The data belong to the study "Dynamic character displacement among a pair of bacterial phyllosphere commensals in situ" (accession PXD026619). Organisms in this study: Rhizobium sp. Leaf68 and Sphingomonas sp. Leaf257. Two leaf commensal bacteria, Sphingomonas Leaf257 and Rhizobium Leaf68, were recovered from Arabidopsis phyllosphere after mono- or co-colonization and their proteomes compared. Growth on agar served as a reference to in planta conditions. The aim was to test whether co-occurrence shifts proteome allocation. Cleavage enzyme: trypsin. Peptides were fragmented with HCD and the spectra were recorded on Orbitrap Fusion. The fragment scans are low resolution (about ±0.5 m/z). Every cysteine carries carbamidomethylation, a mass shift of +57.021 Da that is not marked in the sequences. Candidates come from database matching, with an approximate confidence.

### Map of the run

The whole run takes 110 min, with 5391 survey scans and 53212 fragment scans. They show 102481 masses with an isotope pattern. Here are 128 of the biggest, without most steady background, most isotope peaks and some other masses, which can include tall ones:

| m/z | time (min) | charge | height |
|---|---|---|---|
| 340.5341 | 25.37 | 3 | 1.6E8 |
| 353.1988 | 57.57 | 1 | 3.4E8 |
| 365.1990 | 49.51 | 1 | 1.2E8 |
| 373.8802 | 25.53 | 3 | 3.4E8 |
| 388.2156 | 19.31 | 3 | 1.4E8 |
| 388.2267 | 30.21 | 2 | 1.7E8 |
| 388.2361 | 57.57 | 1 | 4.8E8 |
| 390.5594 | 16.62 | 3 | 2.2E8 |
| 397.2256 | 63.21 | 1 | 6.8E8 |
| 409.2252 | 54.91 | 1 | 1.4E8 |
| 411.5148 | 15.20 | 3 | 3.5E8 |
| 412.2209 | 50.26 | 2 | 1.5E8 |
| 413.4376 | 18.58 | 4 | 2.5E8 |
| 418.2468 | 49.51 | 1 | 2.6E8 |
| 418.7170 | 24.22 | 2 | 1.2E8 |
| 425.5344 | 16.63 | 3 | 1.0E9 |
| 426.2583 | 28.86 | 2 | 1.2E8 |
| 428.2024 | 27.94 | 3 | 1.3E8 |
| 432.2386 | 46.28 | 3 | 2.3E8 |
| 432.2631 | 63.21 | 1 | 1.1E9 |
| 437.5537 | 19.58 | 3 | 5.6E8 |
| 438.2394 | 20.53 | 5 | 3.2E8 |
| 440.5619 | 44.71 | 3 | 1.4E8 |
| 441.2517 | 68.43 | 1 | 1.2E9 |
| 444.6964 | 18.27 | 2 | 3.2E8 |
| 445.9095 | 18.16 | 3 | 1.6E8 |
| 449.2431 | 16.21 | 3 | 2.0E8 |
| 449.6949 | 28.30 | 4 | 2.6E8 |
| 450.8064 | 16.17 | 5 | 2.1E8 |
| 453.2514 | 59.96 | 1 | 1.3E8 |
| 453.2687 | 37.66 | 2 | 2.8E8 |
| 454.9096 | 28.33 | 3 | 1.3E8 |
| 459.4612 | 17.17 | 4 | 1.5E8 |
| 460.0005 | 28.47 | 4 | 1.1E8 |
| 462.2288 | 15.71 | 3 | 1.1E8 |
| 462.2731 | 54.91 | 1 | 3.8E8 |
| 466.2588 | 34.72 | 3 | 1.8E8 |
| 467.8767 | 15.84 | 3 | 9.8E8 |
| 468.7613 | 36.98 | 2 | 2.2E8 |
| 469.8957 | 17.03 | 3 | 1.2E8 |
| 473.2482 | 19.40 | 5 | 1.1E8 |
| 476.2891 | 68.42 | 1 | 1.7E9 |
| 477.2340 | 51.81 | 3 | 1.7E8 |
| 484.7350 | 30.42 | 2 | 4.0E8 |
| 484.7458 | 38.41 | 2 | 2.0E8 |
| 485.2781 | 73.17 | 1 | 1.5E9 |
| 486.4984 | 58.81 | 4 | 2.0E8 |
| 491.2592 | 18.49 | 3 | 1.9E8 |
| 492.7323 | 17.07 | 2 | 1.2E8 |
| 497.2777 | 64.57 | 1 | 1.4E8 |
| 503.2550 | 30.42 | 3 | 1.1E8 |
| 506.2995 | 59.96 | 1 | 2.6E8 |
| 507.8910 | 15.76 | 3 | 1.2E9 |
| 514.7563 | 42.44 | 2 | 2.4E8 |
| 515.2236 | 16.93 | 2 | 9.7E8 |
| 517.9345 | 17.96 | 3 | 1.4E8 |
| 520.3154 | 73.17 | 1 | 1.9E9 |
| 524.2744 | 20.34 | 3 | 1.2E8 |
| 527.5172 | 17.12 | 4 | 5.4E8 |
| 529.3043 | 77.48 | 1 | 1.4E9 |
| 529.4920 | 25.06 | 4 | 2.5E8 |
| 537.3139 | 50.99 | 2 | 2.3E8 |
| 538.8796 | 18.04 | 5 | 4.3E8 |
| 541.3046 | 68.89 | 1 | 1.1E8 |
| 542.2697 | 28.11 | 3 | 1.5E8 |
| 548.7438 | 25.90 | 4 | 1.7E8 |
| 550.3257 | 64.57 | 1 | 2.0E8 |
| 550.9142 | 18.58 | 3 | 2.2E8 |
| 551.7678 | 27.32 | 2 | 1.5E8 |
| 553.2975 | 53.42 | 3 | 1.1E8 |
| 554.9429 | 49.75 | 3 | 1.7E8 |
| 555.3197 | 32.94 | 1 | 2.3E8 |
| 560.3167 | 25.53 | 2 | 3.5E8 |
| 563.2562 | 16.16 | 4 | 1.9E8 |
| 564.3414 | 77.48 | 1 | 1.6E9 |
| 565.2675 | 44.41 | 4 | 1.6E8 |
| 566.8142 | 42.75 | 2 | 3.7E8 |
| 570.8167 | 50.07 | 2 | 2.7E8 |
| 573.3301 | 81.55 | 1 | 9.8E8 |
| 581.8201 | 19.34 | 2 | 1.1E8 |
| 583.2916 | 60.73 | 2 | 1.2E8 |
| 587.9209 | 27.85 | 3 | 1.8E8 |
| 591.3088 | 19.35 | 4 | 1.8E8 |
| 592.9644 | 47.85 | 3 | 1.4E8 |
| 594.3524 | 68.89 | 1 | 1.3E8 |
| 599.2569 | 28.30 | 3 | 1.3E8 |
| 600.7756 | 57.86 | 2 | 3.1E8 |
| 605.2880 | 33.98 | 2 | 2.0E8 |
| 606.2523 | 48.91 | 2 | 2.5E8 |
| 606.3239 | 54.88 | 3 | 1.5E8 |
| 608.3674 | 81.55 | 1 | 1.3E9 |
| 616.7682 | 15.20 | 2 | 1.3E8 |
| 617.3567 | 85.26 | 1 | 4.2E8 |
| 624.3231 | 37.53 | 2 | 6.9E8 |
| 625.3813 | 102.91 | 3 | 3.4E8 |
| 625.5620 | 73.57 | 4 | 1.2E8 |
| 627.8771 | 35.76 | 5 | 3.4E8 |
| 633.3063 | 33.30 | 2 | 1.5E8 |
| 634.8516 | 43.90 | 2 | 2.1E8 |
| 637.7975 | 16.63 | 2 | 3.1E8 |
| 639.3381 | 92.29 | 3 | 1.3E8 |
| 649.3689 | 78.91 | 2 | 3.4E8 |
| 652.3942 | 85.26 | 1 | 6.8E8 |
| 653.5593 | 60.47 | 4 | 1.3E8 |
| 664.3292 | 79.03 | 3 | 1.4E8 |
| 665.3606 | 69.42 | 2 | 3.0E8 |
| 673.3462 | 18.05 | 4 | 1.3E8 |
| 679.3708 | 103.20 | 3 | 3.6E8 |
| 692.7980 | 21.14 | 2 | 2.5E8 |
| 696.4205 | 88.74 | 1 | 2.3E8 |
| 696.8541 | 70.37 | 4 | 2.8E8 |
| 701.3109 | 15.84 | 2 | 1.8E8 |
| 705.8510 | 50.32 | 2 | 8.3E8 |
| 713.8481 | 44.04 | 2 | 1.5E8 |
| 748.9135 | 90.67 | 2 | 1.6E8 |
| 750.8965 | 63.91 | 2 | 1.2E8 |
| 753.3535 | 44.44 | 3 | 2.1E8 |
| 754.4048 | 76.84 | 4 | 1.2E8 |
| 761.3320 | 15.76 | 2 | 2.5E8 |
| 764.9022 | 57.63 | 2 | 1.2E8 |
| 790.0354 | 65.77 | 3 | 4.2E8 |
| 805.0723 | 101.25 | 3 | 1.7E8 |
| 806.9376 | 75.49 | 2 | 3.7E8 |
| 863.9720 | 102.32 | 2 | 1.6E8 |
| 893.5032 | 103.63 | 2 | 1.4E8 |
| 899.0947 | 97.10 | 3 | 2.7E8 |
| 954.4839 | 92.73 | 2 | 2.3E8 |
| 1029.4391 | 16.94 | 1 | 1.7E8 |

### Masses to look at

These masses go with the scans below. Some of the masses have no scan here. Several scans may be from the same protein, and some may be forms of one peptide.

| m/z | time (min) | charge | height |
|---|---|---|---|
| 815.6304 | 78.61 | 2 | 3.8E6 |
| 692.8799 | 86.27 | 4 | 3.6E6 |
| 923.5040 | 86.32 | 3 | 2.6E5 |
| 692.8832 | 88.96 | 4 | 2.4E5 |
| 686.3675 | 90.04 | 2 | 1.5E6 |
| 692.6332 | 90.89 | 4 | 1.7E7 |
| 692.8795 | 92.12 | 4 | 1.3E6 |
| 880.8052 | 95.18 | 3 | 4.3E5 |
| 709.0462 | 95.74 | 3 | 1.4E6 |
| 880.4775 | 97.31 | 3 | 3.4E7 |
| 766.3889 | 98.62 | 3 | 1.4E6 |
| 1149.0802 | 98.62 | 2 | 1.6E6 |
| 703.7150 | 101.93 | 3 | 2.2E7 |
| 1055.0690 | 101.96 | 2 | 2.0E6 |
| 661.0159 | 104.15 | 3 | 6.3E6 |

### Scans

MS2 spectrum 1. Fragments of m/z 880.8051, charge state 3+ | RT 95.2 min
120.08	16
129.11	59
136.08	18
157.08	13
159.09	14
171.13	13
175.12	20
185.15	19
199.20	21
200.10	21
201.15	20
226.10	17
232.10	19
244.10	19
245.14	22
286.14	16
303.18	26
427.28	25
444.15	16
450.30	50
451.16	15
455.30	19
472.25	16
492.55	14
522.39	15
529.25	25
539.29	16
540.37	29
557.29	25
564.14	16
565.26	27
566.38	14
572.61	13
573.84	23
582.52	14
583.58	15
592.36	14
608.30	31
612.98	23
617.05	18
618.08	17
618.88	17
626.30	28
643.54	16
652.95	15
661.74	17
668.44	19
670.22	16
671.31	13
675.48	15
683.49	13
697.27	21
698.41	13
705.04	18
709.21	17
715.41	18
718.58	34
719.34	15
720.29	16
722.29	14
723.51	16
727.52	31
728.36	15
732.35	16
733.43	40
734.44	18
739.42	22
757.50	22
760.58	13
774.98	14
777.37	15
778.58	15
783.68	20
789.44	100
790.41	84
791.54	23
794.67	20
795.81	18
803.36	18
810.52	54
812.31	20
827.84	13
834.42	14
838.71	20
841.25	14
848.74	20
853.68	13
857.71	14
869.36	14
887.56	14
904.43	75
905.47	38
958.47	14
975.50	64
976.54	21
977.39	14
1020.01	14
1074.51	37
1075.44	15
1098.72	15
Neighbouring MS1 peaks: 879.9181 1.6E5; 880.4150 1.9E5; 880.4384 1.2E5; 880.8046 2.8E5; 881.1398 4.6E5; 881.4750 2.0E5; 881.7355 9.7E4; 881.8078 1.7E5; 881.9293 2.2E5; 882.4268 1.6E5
Marked peaks: 790.41: y8; 904.43: y9; 975.50: y10; 810.52: b8; 450.30: y4; 733.43: y7; 905.47: y9 M+1; 1074.51: y11; 718.58: b15-H2O++; 727.52: b15++; 565.26: y5; 303.18: y3; 791.54: y8 M+1; 976.54: y10 M+1; 175.12: y1; 232.10: y2; 136.08: b3++; 734.44: y7 M+1; 715.41: y7-H2O; 286.14: y3-NH3; 120.08: immonium F; 451.16: y4 M+1; 1075.44: y11 M+1; 958.47: y10-NH3
Rank 1: AAKPTLDLPTSSALSIVANGPAN(deam)FAGR (75%); else AAKPTLDLPTSSALSIVAN(deam)GPANFAGR (25%)
Source protein: Catalase (HKX05_19820, A0A7Y7QYC4, Sphingomonas sanguinis)

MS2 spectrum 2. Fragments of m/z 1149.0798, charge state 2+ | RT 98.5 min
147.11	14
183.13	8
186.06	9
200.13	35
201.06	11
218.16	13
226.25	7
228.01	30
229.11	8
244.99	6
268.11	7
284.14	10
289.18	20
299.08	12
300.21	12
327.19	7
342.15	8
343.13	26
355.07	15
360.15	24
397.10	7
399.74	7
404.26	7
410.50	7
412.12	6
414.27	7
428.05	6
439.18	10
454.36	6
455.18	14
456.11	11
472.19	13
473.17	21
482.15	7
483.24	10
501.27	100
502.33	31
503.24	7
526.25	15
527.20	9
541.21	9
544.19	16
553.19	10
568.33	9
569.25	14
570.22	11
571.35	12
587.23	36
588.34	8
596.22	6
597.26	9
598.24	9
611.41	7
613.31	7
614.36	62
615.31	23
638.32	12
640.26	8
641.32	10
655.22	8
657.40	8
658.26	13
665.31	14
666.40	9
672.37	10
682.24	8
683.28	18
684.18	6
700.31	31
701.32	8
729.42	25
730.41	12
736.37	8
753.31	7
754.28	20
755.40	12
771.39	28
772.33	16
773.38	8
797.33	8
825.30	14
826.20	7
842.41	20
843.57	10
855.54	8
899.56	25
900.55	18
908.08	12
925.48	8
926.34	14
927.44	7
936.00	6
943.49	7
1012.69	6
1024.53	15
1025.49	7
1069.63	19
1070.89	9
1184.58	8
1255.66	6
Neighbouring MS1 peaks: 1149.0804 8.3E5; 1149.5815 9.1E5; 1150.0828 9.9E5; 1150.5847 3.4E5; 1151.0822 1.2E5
Marked peaks: 501.27: y5; 614.36: y6; 587.23: b5; 200.13: a2; 700.31: b6; 502.33: y5 M+1; 228.01: b2; 771.39: b7; 343.13: b3; 729.42: y7; 899.56: y9; 615.31: y6 M+1; 842.41: b8 or y8; 754.28: b7-NH3; 289.18: y3; 1069.63: y11; 683.28: b6-NH3; 900.55: y9 M+1; 772.33: b7 M+1; 1024.53: b10-H2O; 569.25: b5-H2O; 825.30: b8-NH3; 147.11: y1; 926.34: b9-NH3; 455.18: b4-NH3; 472.19: b4; 218.16: y2; 755.40: b7-NH3 M+1; 730.41: y7 M+1; 483.24: y5-H2O; 672.37: a6; 588.34: b5 M+1; 682.24: b6-H2O; 925.48: b9-H2O; 701.32: b6 M+1; 1184.58: y12; 943.49: b9; 753.31: b7-H2O; 826.20: b8-NH3 M+1; 404.26: y4; 927.44: b9-NH3 M+1; 1012.69: y10; 684.18: b6-NH3 M+1; 1255.66: y13
Rank 1: NIDEDLAATVADGLGLDLPDAAK (99%)
Source protein: Catalase (HKX05_19820, A0A7Y7QYC4, Sphingomonas sanguinis)

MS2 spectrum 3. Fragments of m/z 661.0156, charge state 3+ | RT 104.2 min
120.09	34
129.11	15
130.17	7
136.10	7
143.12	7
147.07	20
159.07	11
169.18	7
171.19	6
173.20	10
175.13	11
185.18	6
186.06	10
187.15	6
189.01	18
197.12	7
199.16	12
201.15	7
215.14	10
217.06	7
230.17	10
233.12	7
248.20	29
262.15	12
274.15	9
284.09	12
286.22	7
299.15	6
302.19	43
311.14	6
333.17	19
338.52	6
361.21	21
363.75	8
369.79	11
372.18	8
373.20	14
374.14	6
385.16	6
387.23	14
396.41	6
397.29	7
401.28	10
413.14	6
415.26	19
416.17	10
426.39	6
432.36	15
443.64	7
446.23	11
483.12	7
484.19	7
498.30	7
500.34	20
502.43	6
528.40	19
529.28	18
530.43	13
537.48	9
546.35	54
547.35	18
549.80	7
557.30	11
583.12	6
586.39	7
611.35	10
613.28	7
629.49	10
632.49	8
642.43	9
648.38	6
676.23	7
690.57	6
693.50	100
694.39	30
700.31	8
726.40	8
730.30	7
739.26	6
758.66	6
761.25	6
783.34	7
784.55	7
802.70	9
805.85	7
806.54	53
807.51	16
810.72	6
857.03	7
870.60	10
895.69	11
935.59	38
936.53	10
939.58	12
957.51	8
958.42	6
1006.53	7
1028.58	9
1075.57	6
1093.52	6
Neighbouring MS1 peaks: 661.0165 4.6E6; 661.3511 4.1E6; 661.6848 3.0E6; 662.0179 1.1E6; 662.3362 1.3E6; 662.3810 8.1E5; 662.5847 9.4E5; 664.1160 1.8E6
Marked peaks: 693.50: y6; 546.35: y5; 806.54: y7; 302.19: b3; 935.59: y8; 120.09: immonium F; 694.39: y6 M+1; 248.20: y2; 361.21: y3; 147.07: y1; 500.34: a5; 415.26: b4; 528.40: b5; 189.01: b2; 807.51: y7 M+1; 129.11: y1-H2O; 432.36: y4; 387.23: a4; 284.09: b3-H2O; 629.49: b6; 936.53: y8 M+1; 230.17: y2-H2O; 611.35: b6-H2O; 1028.58: b11-H2O; 274.15: a3; 957.51: b10-H2O; 726.40: b7-H2O; 1006.53: y9; 397.29: b4-H2O; 1075.57: y10-H2O; 958.42: b10-H2O M+1; 171.19: b2-H2O
Rank 1: MGLLLTDGSSAELFNALTK (99%)
Source protein: Catalase (HKX05_19820, A0A7Y7QYC4, Sphingomonas sanguinis)

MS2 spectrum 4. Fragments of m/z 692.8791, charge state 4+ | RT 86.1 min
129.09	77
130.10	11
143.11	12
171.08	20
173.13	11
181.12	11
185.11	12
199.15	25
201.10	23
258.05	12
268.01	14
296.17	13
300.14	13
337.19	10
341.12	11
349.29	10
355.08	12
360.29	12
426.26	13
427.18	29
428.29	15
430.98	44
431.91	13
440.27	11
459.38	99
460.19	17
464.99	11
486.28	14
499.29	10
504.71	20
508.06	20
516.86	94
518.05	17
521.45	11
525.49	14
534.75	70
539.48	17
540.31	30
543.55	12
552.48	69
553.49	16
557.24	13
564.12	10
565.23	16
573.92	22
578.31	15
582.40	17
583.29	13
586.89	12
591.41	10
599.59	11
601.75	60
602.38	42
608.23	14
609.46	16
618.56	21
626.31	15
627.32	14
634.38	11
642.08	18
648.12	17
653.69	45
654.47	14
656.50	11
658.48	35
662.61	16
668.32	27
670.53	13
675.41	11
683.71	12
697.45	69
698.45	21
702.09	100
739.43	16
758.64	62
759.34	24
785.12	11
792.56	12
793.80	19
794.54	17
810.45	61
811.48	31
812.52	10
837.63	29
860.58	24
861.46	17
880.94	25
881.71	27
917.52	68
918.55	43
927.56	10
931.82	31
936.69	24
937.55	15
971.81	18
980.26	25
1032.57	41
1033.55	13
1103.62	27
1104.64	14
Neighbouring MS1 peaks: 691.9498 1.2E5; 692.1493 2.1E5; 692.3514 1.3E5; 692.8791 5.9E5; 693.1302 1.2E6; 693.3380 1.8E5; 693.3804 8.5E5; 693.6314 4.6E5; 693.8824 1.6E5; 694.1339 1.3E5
Marked peaks: 702.09: y14++; 459.38: y9++; 516.86: y10++; 129.09: y1-H2O; 697.45: b7; 552.48: y11++; 917.52: y9; 758.64: y15++; 810.45: b8; 653.69: y20+++; 430.98: y8++; 918.55: y9 M+1; 1032.57: y10; 658.48: y13++; 931.82: y19++; 811.48: b8 M+1; 837.63: y17++; 1103.62: y11; 880.94: y18++; 980.26: y20++; 860.58: y8; 698.45: b7 M+1; 582.40: b6; 578.31: y5; 1104.64: y11 M+1; 1033.55: y10 M+1; 143.11: b2; 360.29: y3; 349.29: b7++
Rank 1: AAKPTLDLPTSSALSIVAN(deam)GPANFAGRK (90%)
Source protein: Catalase (HKX05_19820, A0A7Y7QYC4, Sphingomonas sanguinis)

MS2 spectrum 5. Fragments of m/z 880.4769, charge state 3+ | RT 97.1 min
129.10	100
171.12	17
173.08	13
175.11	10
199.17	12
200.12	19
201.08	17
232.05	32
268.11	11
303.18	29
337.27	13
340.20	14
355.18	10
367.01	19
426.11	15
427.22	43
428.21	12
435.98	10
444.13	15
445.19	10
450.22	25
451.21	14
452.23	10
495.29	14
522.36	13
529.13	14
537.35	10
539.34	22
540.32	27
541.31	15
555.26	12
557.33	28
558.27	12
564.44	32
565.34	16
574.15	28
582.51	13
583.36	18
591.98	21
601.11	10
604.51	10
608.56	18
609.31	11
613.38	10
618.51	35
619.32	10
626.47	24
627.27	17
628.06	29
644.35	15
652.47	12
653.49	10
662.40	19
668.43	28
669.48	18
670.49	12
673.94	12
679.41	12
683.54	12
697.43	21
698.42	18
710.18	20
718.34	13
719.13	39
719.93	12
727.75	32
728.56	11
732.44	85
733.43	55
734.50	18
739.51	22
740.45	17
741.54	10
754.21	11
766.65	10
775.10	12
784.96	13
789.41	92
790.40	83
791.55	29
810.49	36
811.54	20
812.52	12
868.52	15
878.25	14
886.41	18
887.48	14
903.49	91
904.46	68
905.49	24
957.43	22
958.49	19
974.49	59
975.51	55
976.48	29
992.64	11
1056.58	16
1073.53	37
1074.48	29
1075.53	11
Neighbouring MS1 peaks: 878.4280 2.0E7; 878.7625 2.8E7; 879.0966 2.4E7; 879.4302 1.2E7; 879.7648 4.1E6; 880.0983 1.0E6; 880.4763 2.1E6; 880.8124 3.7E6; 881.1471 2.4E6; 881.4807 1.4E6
Relative to scan 4, this peptide measures about 129.08 Da lighter. Recurring here: scan 4's b7 and b8. Moved by the same mass: that scan's y10 to 903.49 (y9 here), y11 to 974.49 (y10 here).
Marked peaks: 789.41: y8; 903.49: y9; 732.44: y7; 974.49: y10; 1073.53: y11; 810.49: b8; 618.51: b13-H2O++; 564.44: y5; 727.75: b15++; 232.05: y2; 1074.48: y11 M+1; 303.18: y3; 450.22: y4; 957.43: y10-NH3; 591.98: b12++; 697.43: b7; 811.54: b8 M+1; 886.41: y9-NH3; 1056.58: y11-NH3; 679.41: b7-H2O; 175.11: y1
Rank 1: AAKPTLDLPTSSALSIVANGPANFAGR (99%)
Source protein: Catalase (HKX05_19820, A0A7Y7QYC4, Sphingomonas sanguinis)

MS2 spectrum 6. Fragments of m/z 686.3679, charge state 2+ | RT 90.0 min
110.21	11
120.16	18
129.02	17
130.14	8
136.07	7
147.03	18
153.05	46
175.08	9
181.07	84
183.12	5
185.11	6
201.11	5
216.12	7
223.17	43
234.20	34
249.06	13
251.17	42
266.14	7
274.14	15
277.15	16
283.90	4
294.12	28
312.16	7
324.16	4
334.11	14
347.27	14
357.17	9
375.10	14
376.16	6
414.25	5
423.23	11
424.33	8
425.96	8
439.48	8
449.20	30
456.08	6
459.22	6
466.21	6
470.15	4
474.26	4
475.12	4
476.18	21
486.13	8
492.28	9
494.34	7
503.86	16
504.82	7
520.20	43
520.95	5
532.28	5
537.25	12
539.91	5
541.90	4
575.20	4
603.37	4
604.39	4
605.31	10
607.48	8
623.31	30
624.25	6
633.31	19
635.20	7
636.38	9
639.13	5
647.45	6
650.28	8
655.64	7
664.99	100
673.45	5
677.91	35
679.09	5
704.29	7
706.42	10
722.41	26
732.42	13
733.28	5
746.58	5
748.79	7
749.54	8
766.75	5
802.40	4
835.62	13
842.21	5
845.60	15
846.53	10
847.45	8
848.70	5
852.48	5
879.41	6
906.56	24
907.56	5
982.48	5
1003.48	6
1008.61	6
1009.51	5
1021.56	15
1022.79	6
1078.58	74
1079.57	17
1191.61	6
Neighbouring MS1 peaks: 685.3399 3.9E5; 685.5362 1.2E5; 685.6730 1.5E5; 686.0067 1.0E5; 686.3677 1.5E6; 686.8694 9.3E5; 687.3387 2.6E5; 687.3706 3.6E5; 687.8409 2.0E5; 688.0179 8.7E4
Marked peaks: 181.07: b1; 1078.58: y10; 153.05: a1; 234.20: y2; 449.20: b4-NH3 or b8++; 623.31: y5; 294.12: b2; 722.41: y6; 906.56: y8; 476.18: y4; 120.16: immonium F; 147.03: y1; 129.02: y1-H2O; 1079.57: y10 M+1; 277.15: b2-NH3; 1021.56: y9; 347.27: y3; 334.11: b3-NH3; 835.62: y7; 537.25: b5; 110.21: immonium H; 605.31: y5-H2O; 650.28: b6; 749.54: b7; 266.14: a2; 216.12: y2-H2O; 624.25: y5 M+1; 1191.61: y11; 1003.48: y9-H2O; 466.21: b4; 459.22: y4-NH3; 907.56: y8 M+1
Rank 1: (carb)-HIGDALVFELSK (85%); else something else (15%)
Source protein: Catalase (HKX05_19820, A0A7Y7QYC4, Sphingomonas sanguinis)

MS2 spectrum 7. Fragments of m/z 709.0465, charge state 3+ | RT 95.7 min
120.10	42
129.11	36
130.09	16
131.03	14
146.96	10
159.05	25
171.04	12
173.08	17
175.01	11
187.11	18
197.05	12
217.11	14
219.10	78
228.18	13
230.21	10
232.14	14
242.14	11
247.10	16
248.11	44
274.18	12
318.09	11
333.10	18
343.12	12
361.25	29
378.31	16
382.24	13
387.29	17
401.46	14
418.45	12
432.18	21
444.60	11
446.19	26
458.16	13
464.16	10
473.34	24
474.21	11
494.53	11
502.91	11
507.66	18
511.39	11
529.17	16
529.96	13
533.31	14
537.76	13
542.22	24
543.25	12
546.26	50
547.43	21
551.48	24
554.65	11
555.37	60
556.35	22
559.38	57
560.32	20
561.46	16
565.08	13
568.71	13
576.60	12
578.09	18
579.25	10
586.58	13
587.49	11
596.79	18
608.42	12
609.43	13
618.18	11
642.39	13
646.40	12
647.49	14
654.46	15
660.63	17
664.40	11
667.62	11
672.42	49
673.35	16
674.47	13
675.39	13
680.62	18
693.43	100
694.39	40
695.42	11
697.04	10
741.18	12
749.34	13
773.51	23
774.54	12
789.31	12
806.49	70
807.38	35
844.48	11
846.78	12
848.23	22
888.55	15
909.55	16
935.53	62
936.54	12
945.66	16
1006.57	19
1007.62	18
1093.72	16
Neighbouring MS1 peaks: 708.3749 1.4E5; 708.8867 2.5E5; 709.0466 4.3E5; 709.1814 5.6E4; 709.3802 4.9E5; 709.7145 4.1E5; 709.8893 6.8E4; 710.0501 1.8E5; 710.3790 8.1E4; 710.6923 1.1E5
Relative to scan 3, the neutral mass is about 144.09 Da heavier. Shared peaks include that scan's y3, y5, y6, y7, y8 and y9. Shifted by that mass: scan 3's b2 to 333.10 (b3 here), b3 to 446.19 (b4 here), b4 to 559.38 (b5 here), b5 to 672.42 (b6 here), b6 to 773.51 (b7 here).
Marked peaks: 693.43: y6; 806.49: y7; 935.53: y8; 559.38: b5; 546.26: y5; 672.42: b6; 248.11: y2 or a2; 120.10: immonium F; 694.39: y6 M+1; 129.11: y1-H2O; 807.38: y7 M+1; 361.25: y3; 446.19: b4; 473.34: b9++; 773.51: b7; 1006.57: y9; 333.10: b3; 387.29: b7++; 660.63: b13++; 673.35: b6 M+1; 774.54: b7 M+1; 936.54: y8 M+1
Rank 1: KM(ox)GLLLTDGSSAELFNALTK (99%)
Source protein: Catalase (HKX05_19820, A0A7Y7QYC4, Sphingomonas sanguinis)

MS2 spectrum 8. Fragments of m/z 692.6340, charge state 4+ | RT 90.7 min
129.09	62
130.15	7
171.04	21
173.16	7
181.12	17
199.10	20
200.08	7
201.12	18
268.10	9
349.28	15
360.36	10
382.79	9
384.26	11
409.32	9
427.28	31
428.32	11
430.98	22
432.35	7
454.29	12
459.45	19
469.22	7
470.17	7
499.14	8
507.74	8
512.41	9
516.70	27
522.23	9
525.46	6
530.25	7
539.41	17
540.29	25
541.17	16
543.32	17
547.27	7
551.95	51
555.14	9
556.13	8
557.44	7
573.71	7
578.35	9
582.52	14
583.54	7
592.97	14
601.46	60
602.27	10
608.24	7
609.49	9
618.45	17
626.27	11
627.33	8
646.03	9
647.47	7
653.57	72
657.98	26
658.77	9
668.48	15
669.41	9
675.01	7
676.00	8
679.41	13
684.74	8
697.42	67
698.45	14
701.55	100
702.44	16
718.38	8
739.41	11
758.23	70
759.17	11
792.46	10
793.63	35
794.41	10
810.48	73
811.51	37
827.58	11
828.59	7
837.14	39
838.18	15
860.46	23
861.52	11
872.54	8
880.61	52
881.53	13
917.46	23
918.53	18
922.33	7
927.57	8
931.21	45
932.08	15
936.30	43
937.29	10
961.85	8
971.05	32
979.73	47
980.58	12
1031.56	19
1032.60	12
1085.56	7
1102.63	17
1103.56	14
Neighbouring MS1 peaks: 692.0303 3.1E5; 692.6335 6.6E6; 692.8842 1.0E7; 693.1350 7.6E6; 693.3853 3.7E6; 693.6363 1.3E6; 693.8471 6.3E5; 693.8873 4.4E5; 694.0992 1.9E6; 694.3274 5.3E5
Compared with scan 4, the neutral mass is about 0.98 Da lighter. Shared peaks include scan 4's y8++, y9, y9++, y13++, y15++, y17++, y18++ and y20+++.
Marked peaks: 701.55: y14++; 810.48: b8; 653.57: y20+++; 758.23: y15++; 697.42: b7; 129.09: y1-H2O; 601.46: y12++; 880.61: y18++; 551.95: y11++; 979.73: y20++; 931.21: y19++; 837.14: y17++; 811.51: b8 M+1; 793.63: y16++; 657.98: y13++; 917.46: y9; 860.46: y8; 430.98: y8++; 1031.56: y10; 459.45: y9++; 1102.63: y11; 349.28: b7++; 698.45: b7 M+1; 1103.56: y11 M+1; 679.41: b7-H2O; 1032.60: y10 M+1; 454.29: b9++; 861.52: y8 M+1; 360.36: y3; 792.46: b8-H2O; 578.35: y5; 718.38: b15-H2O++; 1085.56: y11-NH3; 675.01: b14-H2O++; 469.22: b5
Rank 1: AAKPTLDLPTSSALSIVANGPANFAGRK (99%)
Source protein: Catalase (HKX05_19820, A0A7Y7QYC4, Sphingomonas sanguinis)

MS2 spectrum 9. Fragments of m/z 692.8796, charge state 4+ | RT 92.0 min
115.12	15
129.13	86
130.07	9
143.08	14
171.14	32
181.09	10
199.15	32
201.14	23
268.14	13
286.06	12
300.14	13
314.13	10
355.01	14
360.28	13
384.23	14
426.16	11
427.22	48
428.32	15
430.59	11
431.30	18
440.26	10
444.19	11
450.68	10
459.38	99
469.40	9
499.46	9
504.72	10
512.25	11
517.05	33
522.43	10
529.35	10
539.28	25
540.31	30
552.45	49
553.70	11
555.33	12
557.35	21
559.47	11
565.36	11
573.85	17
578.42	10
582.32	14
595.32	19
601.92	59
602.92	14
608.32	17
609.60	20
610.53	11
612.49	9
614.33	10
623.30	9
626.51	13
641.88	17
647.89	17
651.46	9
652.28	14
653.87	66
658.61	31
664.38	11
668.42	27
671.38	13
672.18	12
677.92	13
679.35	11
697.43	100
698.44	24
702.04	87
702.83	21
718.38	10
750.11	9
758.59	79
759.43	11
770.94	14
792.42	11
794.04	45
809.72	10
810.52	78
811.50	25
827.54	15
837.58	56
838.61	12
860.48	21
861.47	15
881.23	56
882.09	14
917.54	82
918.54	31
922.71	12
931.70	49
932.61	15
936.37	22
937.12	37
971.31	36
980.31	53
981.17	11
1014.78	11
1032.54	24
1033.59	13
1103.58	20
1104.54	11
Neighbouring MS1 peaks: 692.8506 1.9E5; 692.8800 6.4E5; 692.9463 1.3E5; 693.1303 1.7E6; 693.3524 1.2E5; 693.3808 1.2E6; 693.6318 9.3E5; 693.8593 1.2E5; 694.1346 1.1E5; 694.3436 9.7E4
The same precursor as scan 4, but 6 min later. Shared peaks include scan 4's y13++, y14++, y15++, y17++, y18++, y19++, y20++ and y20+++.
Marked peaks: 697.43: b7; 459.38: y9++; 702.04: y14++; 129.13: y1-H2O; 917.54: y9; 758.59: y15++; 810.52: b8; 653.87: y20+++; 601.92: y12++; 881.23: y18++; 837.58: y17++; 980.31: y20++; 931.70: y19++; 552.45: y11++; 794.04: y16++; 517.05: y10++; 918.54: y9 M+1; 658.61: y13++; 811.50: b8 M+1; 698.44: b7 M+1; 1032.54: y10; 860.48: y8; 1103.58: y11; 431.30: y4; 115.12: a2; 861.47: y8 M+1; 582.32: b6; 143.08: b2; 1033.59: y10 M+1; 360.28: y3; 1104.54: y11 M+1; 565.36: b6-NH3; 578.42: y5; 469.40: b5
Rank 1: AAKPTLDLPTSSALSIVAN(deam)GPANFAGRK (98%)
Source protein: Catalase (HKX05_19820, A0A7Y7QYC4, Sphingomonas sanguinis)

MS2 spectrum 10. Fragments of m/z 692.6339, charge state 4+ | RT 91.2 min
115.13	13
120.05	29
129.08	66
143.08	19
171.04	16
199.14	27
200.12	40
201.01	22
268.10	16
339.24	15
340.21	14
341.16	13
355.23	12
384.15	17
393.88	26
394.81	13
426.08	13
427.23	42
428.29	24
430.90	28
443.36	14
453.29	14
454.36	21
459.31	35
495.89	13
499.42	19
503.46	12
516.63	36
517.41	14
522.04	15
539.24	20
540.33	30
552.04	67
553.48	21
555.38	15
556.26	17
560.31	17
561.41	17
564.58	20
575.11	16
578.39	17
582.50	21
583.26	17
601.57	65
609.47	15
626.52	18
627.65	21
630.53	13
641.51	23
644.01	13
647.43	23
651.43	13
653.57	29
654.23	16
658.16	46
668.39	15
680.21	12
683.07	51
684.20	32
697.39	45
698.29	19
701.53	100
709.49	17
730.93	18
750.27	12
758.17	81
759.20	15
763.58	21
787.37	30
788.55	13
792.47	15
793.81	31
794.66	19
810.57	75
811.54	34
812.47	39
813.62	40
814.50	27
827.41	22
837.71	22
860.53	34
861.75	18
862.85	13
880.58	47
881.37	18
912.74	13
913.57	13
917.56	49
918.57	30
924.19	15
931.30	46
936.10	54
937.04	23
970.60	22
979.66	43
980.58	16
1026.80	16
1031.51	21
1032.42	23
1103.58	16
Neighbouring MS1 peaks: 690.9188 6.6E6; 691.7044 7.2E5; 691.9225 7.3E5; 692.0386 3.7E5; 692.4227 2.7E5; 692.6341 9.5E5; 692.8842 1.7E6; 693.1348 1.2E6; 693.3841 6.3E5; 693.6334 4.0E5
Same precursor as scan 8 and at about the same time. The peaks in common include scan 8's y12++, y13++, y14++, y15++, y16++, y18++, y19++ and y20++.
Marked peaks: 701.53: y14++; 758.17: y15++; 810.57: b8; 552.04: y11++; 129.08: y1-H2O; 601.57: y12++; 917.56: y9; 880.58: y18++; 658.16: y13++; 931.30: y19++; 697.39: b7; 979.66: y20++; 459.31: y9++; 811.54: b8 M+1; 860.53: y8; 793.81: y16++; 918.57: y9 M+1; 120.05: immonium F; 454.36: b9++; 1031.51: y10; 763.58: y7; 582.50: b6; 627.65: b13++; 143.08: b2; 698.29: b7 M+1; 578.39: y5; 561.41: y5-NH3; 792.47: b8-H2O; 115.13: a2
Rank 1: AAKPTLDLPTSSALSIVANGPANFAGRK (99%)
Source protein: Catalase (HKX05_19820, A0A7Y7QYC4, Sphingomonas sanguinis)

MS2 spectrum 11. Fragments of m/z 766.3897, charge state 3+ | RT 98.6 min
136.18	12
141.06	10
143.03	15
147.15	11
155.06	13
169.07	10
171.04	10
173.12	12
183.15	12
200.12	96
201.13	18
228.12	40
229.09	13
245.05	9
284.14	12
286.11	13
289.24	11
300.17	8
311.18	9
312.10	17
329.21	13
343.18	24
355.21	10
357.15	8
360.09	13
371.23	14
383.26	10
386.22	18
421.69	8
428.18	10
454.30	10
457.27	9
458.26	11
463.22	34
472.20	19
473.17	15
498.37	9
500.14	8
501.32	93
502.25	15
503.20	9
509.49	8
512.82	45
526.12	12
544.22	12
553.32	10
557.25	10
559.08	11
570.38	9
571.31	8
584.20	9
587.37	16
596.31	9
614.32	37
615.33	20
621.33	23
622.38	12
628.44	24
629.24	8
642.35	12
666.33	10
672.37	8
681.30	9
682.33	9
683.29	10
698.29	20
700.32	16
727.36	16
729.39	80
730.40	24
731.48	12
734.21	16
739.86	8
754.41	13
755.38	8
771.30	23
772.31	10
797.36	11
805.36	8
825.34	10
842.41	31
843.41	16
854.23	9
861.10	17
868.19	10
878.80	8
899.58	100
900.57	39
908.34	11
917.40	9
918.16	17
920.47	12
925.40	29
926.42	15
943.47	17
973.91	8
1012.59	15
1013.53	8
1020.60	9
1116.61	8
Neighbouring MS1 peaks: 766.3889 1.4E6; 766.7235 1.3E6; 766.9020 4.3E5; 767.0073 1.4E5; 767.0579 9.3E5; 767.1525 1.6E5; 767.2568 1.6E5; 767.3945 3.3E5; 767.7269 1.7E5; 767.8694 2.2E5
The same neutral mass as scan 2, in a different charge state and at about the same time. Shared peaks include scan 2's b9, y1, y3, y5, y6, y7, y9 and y10.
Marked peaks: 899.58: y9; 200.12: a2 or y2-H2O; 501.32: y5; 729.39: y7; 228.12: b2; 900.57: y9 M+1; 614.32: y6; 925.40: b9-H2O; 730.40: y7 M+1; 343.18: b3; 628.44: y13++; 771.30: b7; 472.20: b4; 386.22: y4-H2O or b7++; 943.47: b9; 700.32: b6; 1012.59: y10; 502.25: y5 M+1; 289.24: y3; 147.15: y1; 557.25: b11++; 683.29: b6-NH3; 772.31: b7 M+1; 825.34: b8-NH3 or y8-NH3; 596.31: y6-H2O; 682.33: b6-H2O; 1013.53: y10 M+1; 672.37: a6
Rank 1: NIDEDLAATVADGLGLDLPDAAK (99%)
Source protein: Catalase (HKX05_19820, A0A7Y7QYC4, Sphingomonas sanguinis)

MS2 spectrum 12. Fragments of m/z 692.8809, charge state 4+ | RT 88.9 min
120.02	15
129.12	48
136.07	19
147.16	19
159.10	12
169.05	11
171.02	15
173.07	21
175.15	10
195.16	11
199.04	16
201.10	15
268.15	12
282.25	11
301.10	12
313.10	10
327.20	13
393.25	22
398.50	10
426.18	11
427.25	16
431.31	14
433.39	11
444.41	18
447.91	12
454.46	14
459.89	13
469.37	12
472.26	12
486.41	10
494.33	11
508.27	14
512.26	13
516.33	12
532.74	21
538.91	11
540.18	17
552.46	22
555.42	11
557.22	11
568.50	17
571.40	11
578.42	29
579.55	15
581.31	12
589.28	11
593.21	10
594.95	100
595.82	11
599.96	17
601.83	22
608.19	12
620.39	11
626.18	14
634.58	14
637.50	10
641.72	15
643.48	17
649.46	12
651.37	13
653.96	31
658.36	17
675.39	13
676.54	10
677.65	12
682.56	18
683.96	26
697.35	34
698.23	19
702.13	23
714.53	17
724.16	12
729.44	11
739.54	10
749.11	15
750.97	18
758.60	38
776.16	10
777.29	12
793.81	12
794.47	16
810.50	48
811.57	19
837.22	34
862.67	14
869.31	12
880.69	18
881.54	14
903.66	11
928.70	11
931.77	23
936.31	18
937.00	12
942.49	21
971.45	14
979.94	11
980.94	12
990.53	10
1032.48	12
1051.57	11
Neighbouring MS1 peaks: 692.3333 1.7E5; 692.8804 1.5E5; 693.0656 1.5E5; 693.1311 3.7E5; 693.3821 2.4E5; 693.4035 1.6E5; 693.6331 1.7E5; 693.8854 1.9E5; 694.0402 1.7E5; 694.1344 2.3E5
Same precursor as scan 9, but 3 min earlier. A modification may sit on another residue here, which would move the fragments between the two sites. Recurring here: scan 9's y4, y5, y10, y14++, y15++, y17++, y19++ and y20+++.
Marked peaks: 810.50: b8; 129.12: y1-H2O; 758.60: y15++; 697.35: b7; 837.22: y17++; 653.96: y20+++; 578.42: y5; 683.96: b14++; 931.77: y19++; 702.13: y14++; 698.23: b7 M+1; 811.57: b8 M+1; 147.16: y1; 120.02: immonium F; 579.55: y5 M+1; 454.46: b9++; 431.31: y4; 1032.48: y10; 469.37: b5
Rank 1: AAKPTLDLPTSSALSIVANGPAN(deam)FAGRK (55%); else AAKPTLDLPTSSALSIVAN(deam)GPANFAGRK (35%)
Source protein: Catalase (HKX05_19820, A0A7Y7QYC4, Sphingomonas sanguinis)

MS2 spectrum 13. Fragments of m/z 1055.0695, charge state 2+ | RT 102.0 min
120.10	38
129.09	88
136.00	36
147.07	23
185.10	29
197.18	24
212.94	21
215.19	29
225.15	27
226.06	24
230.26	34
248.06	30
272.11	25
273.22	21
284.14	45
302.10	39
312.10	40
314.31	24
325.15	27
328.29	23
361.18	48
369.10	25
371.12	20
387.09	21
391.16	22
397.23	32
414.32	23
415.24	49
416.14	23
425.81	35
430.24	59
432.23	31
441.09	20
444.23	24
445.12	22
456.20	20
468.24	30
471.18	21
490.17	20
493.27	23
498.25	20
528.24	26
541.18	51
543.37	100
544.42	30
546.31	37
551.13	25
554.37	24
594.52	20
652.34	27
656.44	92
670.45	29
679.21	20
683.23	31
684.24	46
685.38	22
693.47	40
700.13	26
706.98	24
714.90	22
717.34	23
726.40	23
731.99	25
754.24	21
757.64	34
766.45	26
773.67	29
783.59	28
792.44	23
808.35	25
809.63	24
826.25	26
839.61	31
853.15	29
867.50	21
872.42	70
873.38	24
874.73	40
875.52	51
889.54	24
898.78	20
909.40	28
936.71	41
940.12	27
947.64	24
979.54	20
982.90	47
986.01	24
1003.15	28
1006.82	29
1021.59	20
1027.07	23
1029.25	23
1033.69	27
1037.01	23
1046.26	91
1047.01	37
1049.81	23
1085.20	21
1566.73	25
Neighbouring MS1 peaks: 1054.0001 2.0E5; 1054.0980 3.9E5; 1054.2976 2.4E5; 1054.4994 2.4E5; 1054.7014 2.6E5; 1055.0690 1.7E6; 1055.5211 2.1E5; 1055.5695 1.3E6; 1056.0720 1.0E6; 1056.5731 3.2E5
Against scan 7, the neutral mass is about 15.99 Da lighter. Recurring here: that scan's y3, y5 and y6. Moved by the same mass: that scan's b4 to 430.24, b5 to 543.37, b6 to 656.44, b7 to 757.64.
Marked peaks: 543.37: b5; 656.44: b6; 1046.26: parent-H2O++; 129.09: y1-H2O; 872.42: b8; 430.24: b4; 415.24: y4-NH3; 361.18: y3; 693.47: y6; 120.10: immonium F; 1047.01: parent-NH3++; 546.31: y5; 757.64: b7; 432.23: y4; 839.61: b16++; 248.06: y2; 544.42: b5 M+1; 1566.73: y15; 873.38: b8 M+1; 414.32: y4-H2O; 147.07: y1
Rank 1: KMGLLLTDGSSAELFNALTK (99%)
Source protein: Catalase (HKX05_19820, A0A7Y7QYC4, Sphingomonas sanguinis)

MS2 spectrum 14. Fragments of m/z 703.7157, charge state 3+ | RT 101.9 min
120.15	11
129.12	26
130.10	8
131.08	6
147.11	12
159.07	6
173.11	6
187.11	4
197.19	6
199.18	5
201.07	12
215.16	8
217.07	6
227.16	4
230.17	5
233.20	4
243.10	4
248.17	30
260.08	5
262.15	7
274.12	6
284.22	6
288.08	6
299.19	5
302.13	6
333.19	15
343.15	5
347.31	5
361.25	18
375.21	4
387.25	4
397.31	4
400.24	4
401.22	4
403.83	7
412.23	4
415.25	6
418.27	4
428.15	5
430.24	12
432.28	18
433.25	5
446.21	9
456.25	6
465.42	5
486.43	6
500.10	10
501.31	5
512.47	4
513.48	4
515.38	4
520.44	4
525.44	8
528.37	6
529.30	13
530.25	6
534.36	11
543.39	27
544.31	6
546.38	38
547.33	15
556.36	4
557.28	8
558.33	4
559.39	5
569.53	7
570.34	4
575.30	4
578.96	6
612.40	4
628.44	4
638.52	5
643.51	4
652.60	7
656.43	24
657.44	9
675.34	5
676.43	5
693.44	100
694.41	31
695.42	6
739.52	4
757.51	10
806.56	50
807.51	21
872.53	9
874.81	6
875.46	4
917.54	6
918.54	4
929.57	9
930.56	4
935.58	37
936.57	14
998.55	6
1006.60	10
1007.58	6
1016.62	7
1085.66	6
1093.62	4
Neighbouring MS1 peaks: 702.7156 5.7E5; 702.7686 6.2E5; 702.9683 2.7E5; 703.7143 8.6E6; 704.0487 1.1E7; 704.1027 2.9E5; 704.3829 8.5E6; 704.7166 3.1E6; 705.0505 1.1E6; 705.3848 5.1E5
The same neutral mass as scan 13, in a different charge state and at about the same time. The peaks in common include that scan's b7, b8, y1, y2, y3, y4, y5 and y6.
Marked peaks: 693.44: y6; 806.56: y7; 546.38: y5; 935.58: y8; 694.41: y6 M+1; 248.17: y2; 543.39: b5; 129.12: y1-H2O; 656.43: b6; 807.51: y7 M+1; 361.25: y3; 432.28: y4; 936.57: y8 M+1; 529.30: y5-NH3; 147.11: y1; 430.24: b4; 120.15: immonium F; 1006.60: y9; 500.10: b10-H2O++; 757.51: b7; 929.57: b9; 657.44: b6 M+1; 872.53: b8; 1016.62: b10; 415.25: y4-NH3; 528.37: y5-H2O; 530.25: y5-NH3 M+1; 544.31: b5 M+1; 998.55: b10-H2O; 1007.58: y9 M+1; 433.25: y4 M+1; 230.17: y2-H2O; 676.43: y6-NH3; 299.19: b3-H2O; 930.56: b9 M+1; 1093.62: y10; 739.52: b7-H2O
Rank 1: KMGLLLTDGSSAELFNALTK (99%)
Source protein: Catalase (HKX05_19820, A0A7Y7QYC4, Sphingomonas sanguinis)

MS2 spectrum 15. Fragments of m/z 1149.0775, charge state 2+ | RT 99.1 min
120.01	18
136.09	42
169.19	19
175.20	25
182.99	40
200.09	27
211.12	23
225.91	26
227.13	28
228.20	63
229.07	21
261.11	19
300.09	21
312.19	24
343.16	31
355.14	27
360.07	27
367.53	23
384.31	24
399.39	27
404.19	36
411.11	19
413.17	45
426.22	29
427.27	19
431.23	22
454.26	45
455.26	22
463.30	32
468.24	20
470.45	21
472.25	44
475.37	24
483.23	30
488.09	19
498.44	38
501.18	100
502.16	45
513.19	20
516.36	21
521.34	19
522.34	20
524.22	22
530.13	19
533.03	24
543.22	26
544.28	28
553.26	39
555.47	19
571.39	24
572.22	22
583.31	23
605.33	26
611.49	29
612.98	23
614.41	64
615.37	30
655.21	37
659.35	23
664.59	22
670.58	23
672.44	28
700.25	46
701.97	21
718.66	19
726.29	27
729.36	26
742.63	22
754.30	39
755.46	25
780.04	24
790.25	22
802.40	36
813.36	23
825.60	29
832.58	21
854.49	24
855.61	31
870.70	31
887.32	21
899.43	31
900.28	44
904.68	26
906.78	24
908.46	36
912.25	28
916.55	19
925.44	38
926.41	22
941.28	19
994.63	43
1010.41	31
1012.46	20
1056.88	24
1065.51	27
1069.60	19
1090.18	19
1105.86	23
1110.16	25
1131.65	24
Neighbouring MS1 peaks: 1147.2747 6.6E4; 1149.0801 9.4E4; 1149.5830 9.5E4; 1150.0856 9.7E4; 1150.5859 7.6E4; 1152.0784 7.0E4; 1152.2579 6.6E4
The same precursor as scan 2. The peaks in common include scan 2's b6, y4, y5, y6, y7, y9, y10 and y11.
Marked peaks: 501.18: y5; 614.41: y6; 228.20: b2; 700.25: b6; 502.16: y5 M+1; 454.26: b4-H2O; 472.25: b4; 754.30: b7-NH3; 925.44: b9-H2O; 404.19: y4; 343.16: b3; 899.43: y9; 615.37: y6 M+1; 483.23: y5-H2O; 200.09: a2 or y2-H2O; 729.36: y7; 211.12: b2-NH3; 1012.46: y10; 1069.60: y11
Rank 1: NIDEDLAATVADGLGLDLPDAAK (99%)
Source protein: Catalase (HKX05_19820, A0A7Y7QYC4, Sphingomonas sanguinis)

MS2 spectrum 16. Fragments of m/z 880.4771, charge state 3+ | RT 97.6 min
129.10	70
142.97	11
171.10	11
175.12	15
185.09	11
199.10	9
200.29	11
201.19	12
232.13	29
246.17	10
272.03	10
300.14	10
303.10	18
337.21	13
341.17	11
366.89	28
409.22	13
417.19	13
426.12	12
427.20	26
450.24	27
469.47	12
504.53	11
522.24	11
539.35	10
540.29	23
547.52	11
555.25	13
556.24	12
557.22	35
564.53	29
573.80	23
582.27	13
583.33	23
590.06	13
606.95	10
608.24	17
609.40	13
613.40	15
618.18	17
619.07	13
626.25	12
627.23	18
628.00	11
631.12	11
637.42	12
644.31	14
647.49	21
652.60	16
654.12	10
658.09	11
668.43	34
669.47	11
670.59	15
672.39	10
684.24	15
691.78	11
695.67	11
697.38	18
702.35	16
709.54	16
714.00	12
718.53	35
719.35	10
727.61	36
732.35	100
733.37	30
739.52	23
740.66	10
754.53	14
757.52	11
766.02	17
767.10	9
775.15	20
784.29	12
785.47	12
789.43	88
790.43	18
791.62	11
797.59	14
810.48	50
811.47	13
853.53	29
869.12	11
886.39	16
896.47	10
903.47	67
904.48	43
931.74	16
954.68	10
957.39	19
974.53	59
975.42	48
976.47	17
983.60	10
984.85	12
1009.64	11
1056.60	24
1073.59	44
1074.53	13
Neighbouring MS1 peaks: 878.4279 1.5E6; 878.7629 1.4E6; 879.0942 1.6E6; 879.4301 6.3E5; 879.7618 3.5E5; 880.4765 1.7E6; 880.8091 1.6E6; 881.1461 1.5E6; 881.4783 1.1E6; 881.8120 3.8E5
Same precursor as scan 5 and at about the same time. The peaks in common include that scan's y1, y2, y4, y7, y8, y9, y10 and y11.
Marked peaks: 732.35: y7; 789.43: y8; 903.47: y9; 974.53: y10; 810.48: b8; 1073.59: y11; 904.48: y9 M+1; 727.61: b15++; 718.53: b15-H2O++; 733.37: y7 M+1; 232.13: y2; 450.24: y4; 790.43: y8 M+1; 697.38: b7; 175.12: y1; 811.47: b8 M+1; 1074.53: y11 M+1; 637.42: y13++; 869.12: b18++; 954.68: b20++
Rank 1: AAKPTLDLPTSSALSIVANGPANFAGR (99%)
Source protein: Catalase (HKX05_19820, A0A7Y7QYC4, Sphingomonas sanguinis)

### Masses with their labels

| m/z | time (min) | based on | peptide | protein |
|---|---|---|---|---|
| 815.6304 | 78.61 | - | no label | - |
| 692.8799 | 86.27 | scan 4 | AAKPTLDLPTSSALSIVAN(deam)GPANFAGRK | Catalase (A0A7Y7QYC4) |
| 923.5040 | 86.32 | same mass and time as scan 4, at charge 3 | AAKPTLDLPTSSALSIVAN(deam)GPANFAGRK | Catalase (A0A7Y7QYC4) |
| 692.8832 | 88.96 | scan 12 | AAKPTLDLPTSSALSIVANGPAN(deam)FAGRK (site uncertain) | Catalase (A0A7Y7QYC4) |
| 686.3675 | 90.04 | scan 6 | (carb)-HIGDALVFELSK | Catalase (A0A7Y7QYC4) |
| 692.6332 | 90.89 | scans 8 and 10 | AAKPTLDLPTSSALSIVANGPANFAGRK | Catalase (A0A7Y7QYC4) |
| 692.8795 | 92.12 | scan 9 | AAKPTLDLPTSSALSIVAN(deam)GPANFAGRK | Catalase (A0A7Y7QYC4) |
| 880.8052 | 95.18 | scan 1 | AAKPTLDLPTSSALSIVANGPAN(deam)FAGR (site uncertain) | Catalase (A0A7Y7QYC4) |
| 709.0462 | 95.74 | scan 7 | KM(ox)GLLLTDGSSAELFNALTK | Catalase (A0A7Y7QYC4) |
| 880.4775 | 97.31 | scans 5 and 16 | AAKPTLDLPTSSALSIVANGPANFAGR | Catalase (A0A7Y7QYC4) |
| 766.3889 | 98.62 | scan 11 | NIDEDLAATVADGLGLDLPDAAK | Catalase (A0A7Y7QYC4) |
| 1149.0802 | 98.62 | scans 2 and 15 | NIDEDLAATVADGLGLDLPDAAK | Catalase (A0A7Y7QYC4) |
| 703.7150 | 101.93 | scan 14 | KMGLLLTDGSSAELFNALTK | Catalase (A0A7Y7QYC4) |
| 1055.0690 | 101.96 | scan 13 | KMGLLLTDGSSAELFNALTK | Catalase (A0A7Y7QYC4) |
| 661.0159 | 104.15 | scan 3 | MGLLLTDGSSAELFNALTK | Catalase (A0A7Y7QYC4) |

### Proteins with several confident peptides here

- Scans 1, 2, 3, 4, 5, 6, 7, 8, 9, 10, 11, 12, 13, 14, 15 and 16: 6 peptides of Catalase (HKX05_19820, A0A7Y7QYC4, Sphingomonas sanguinis). These scans cover residues 494-505 and 521-590 of its 722 residues.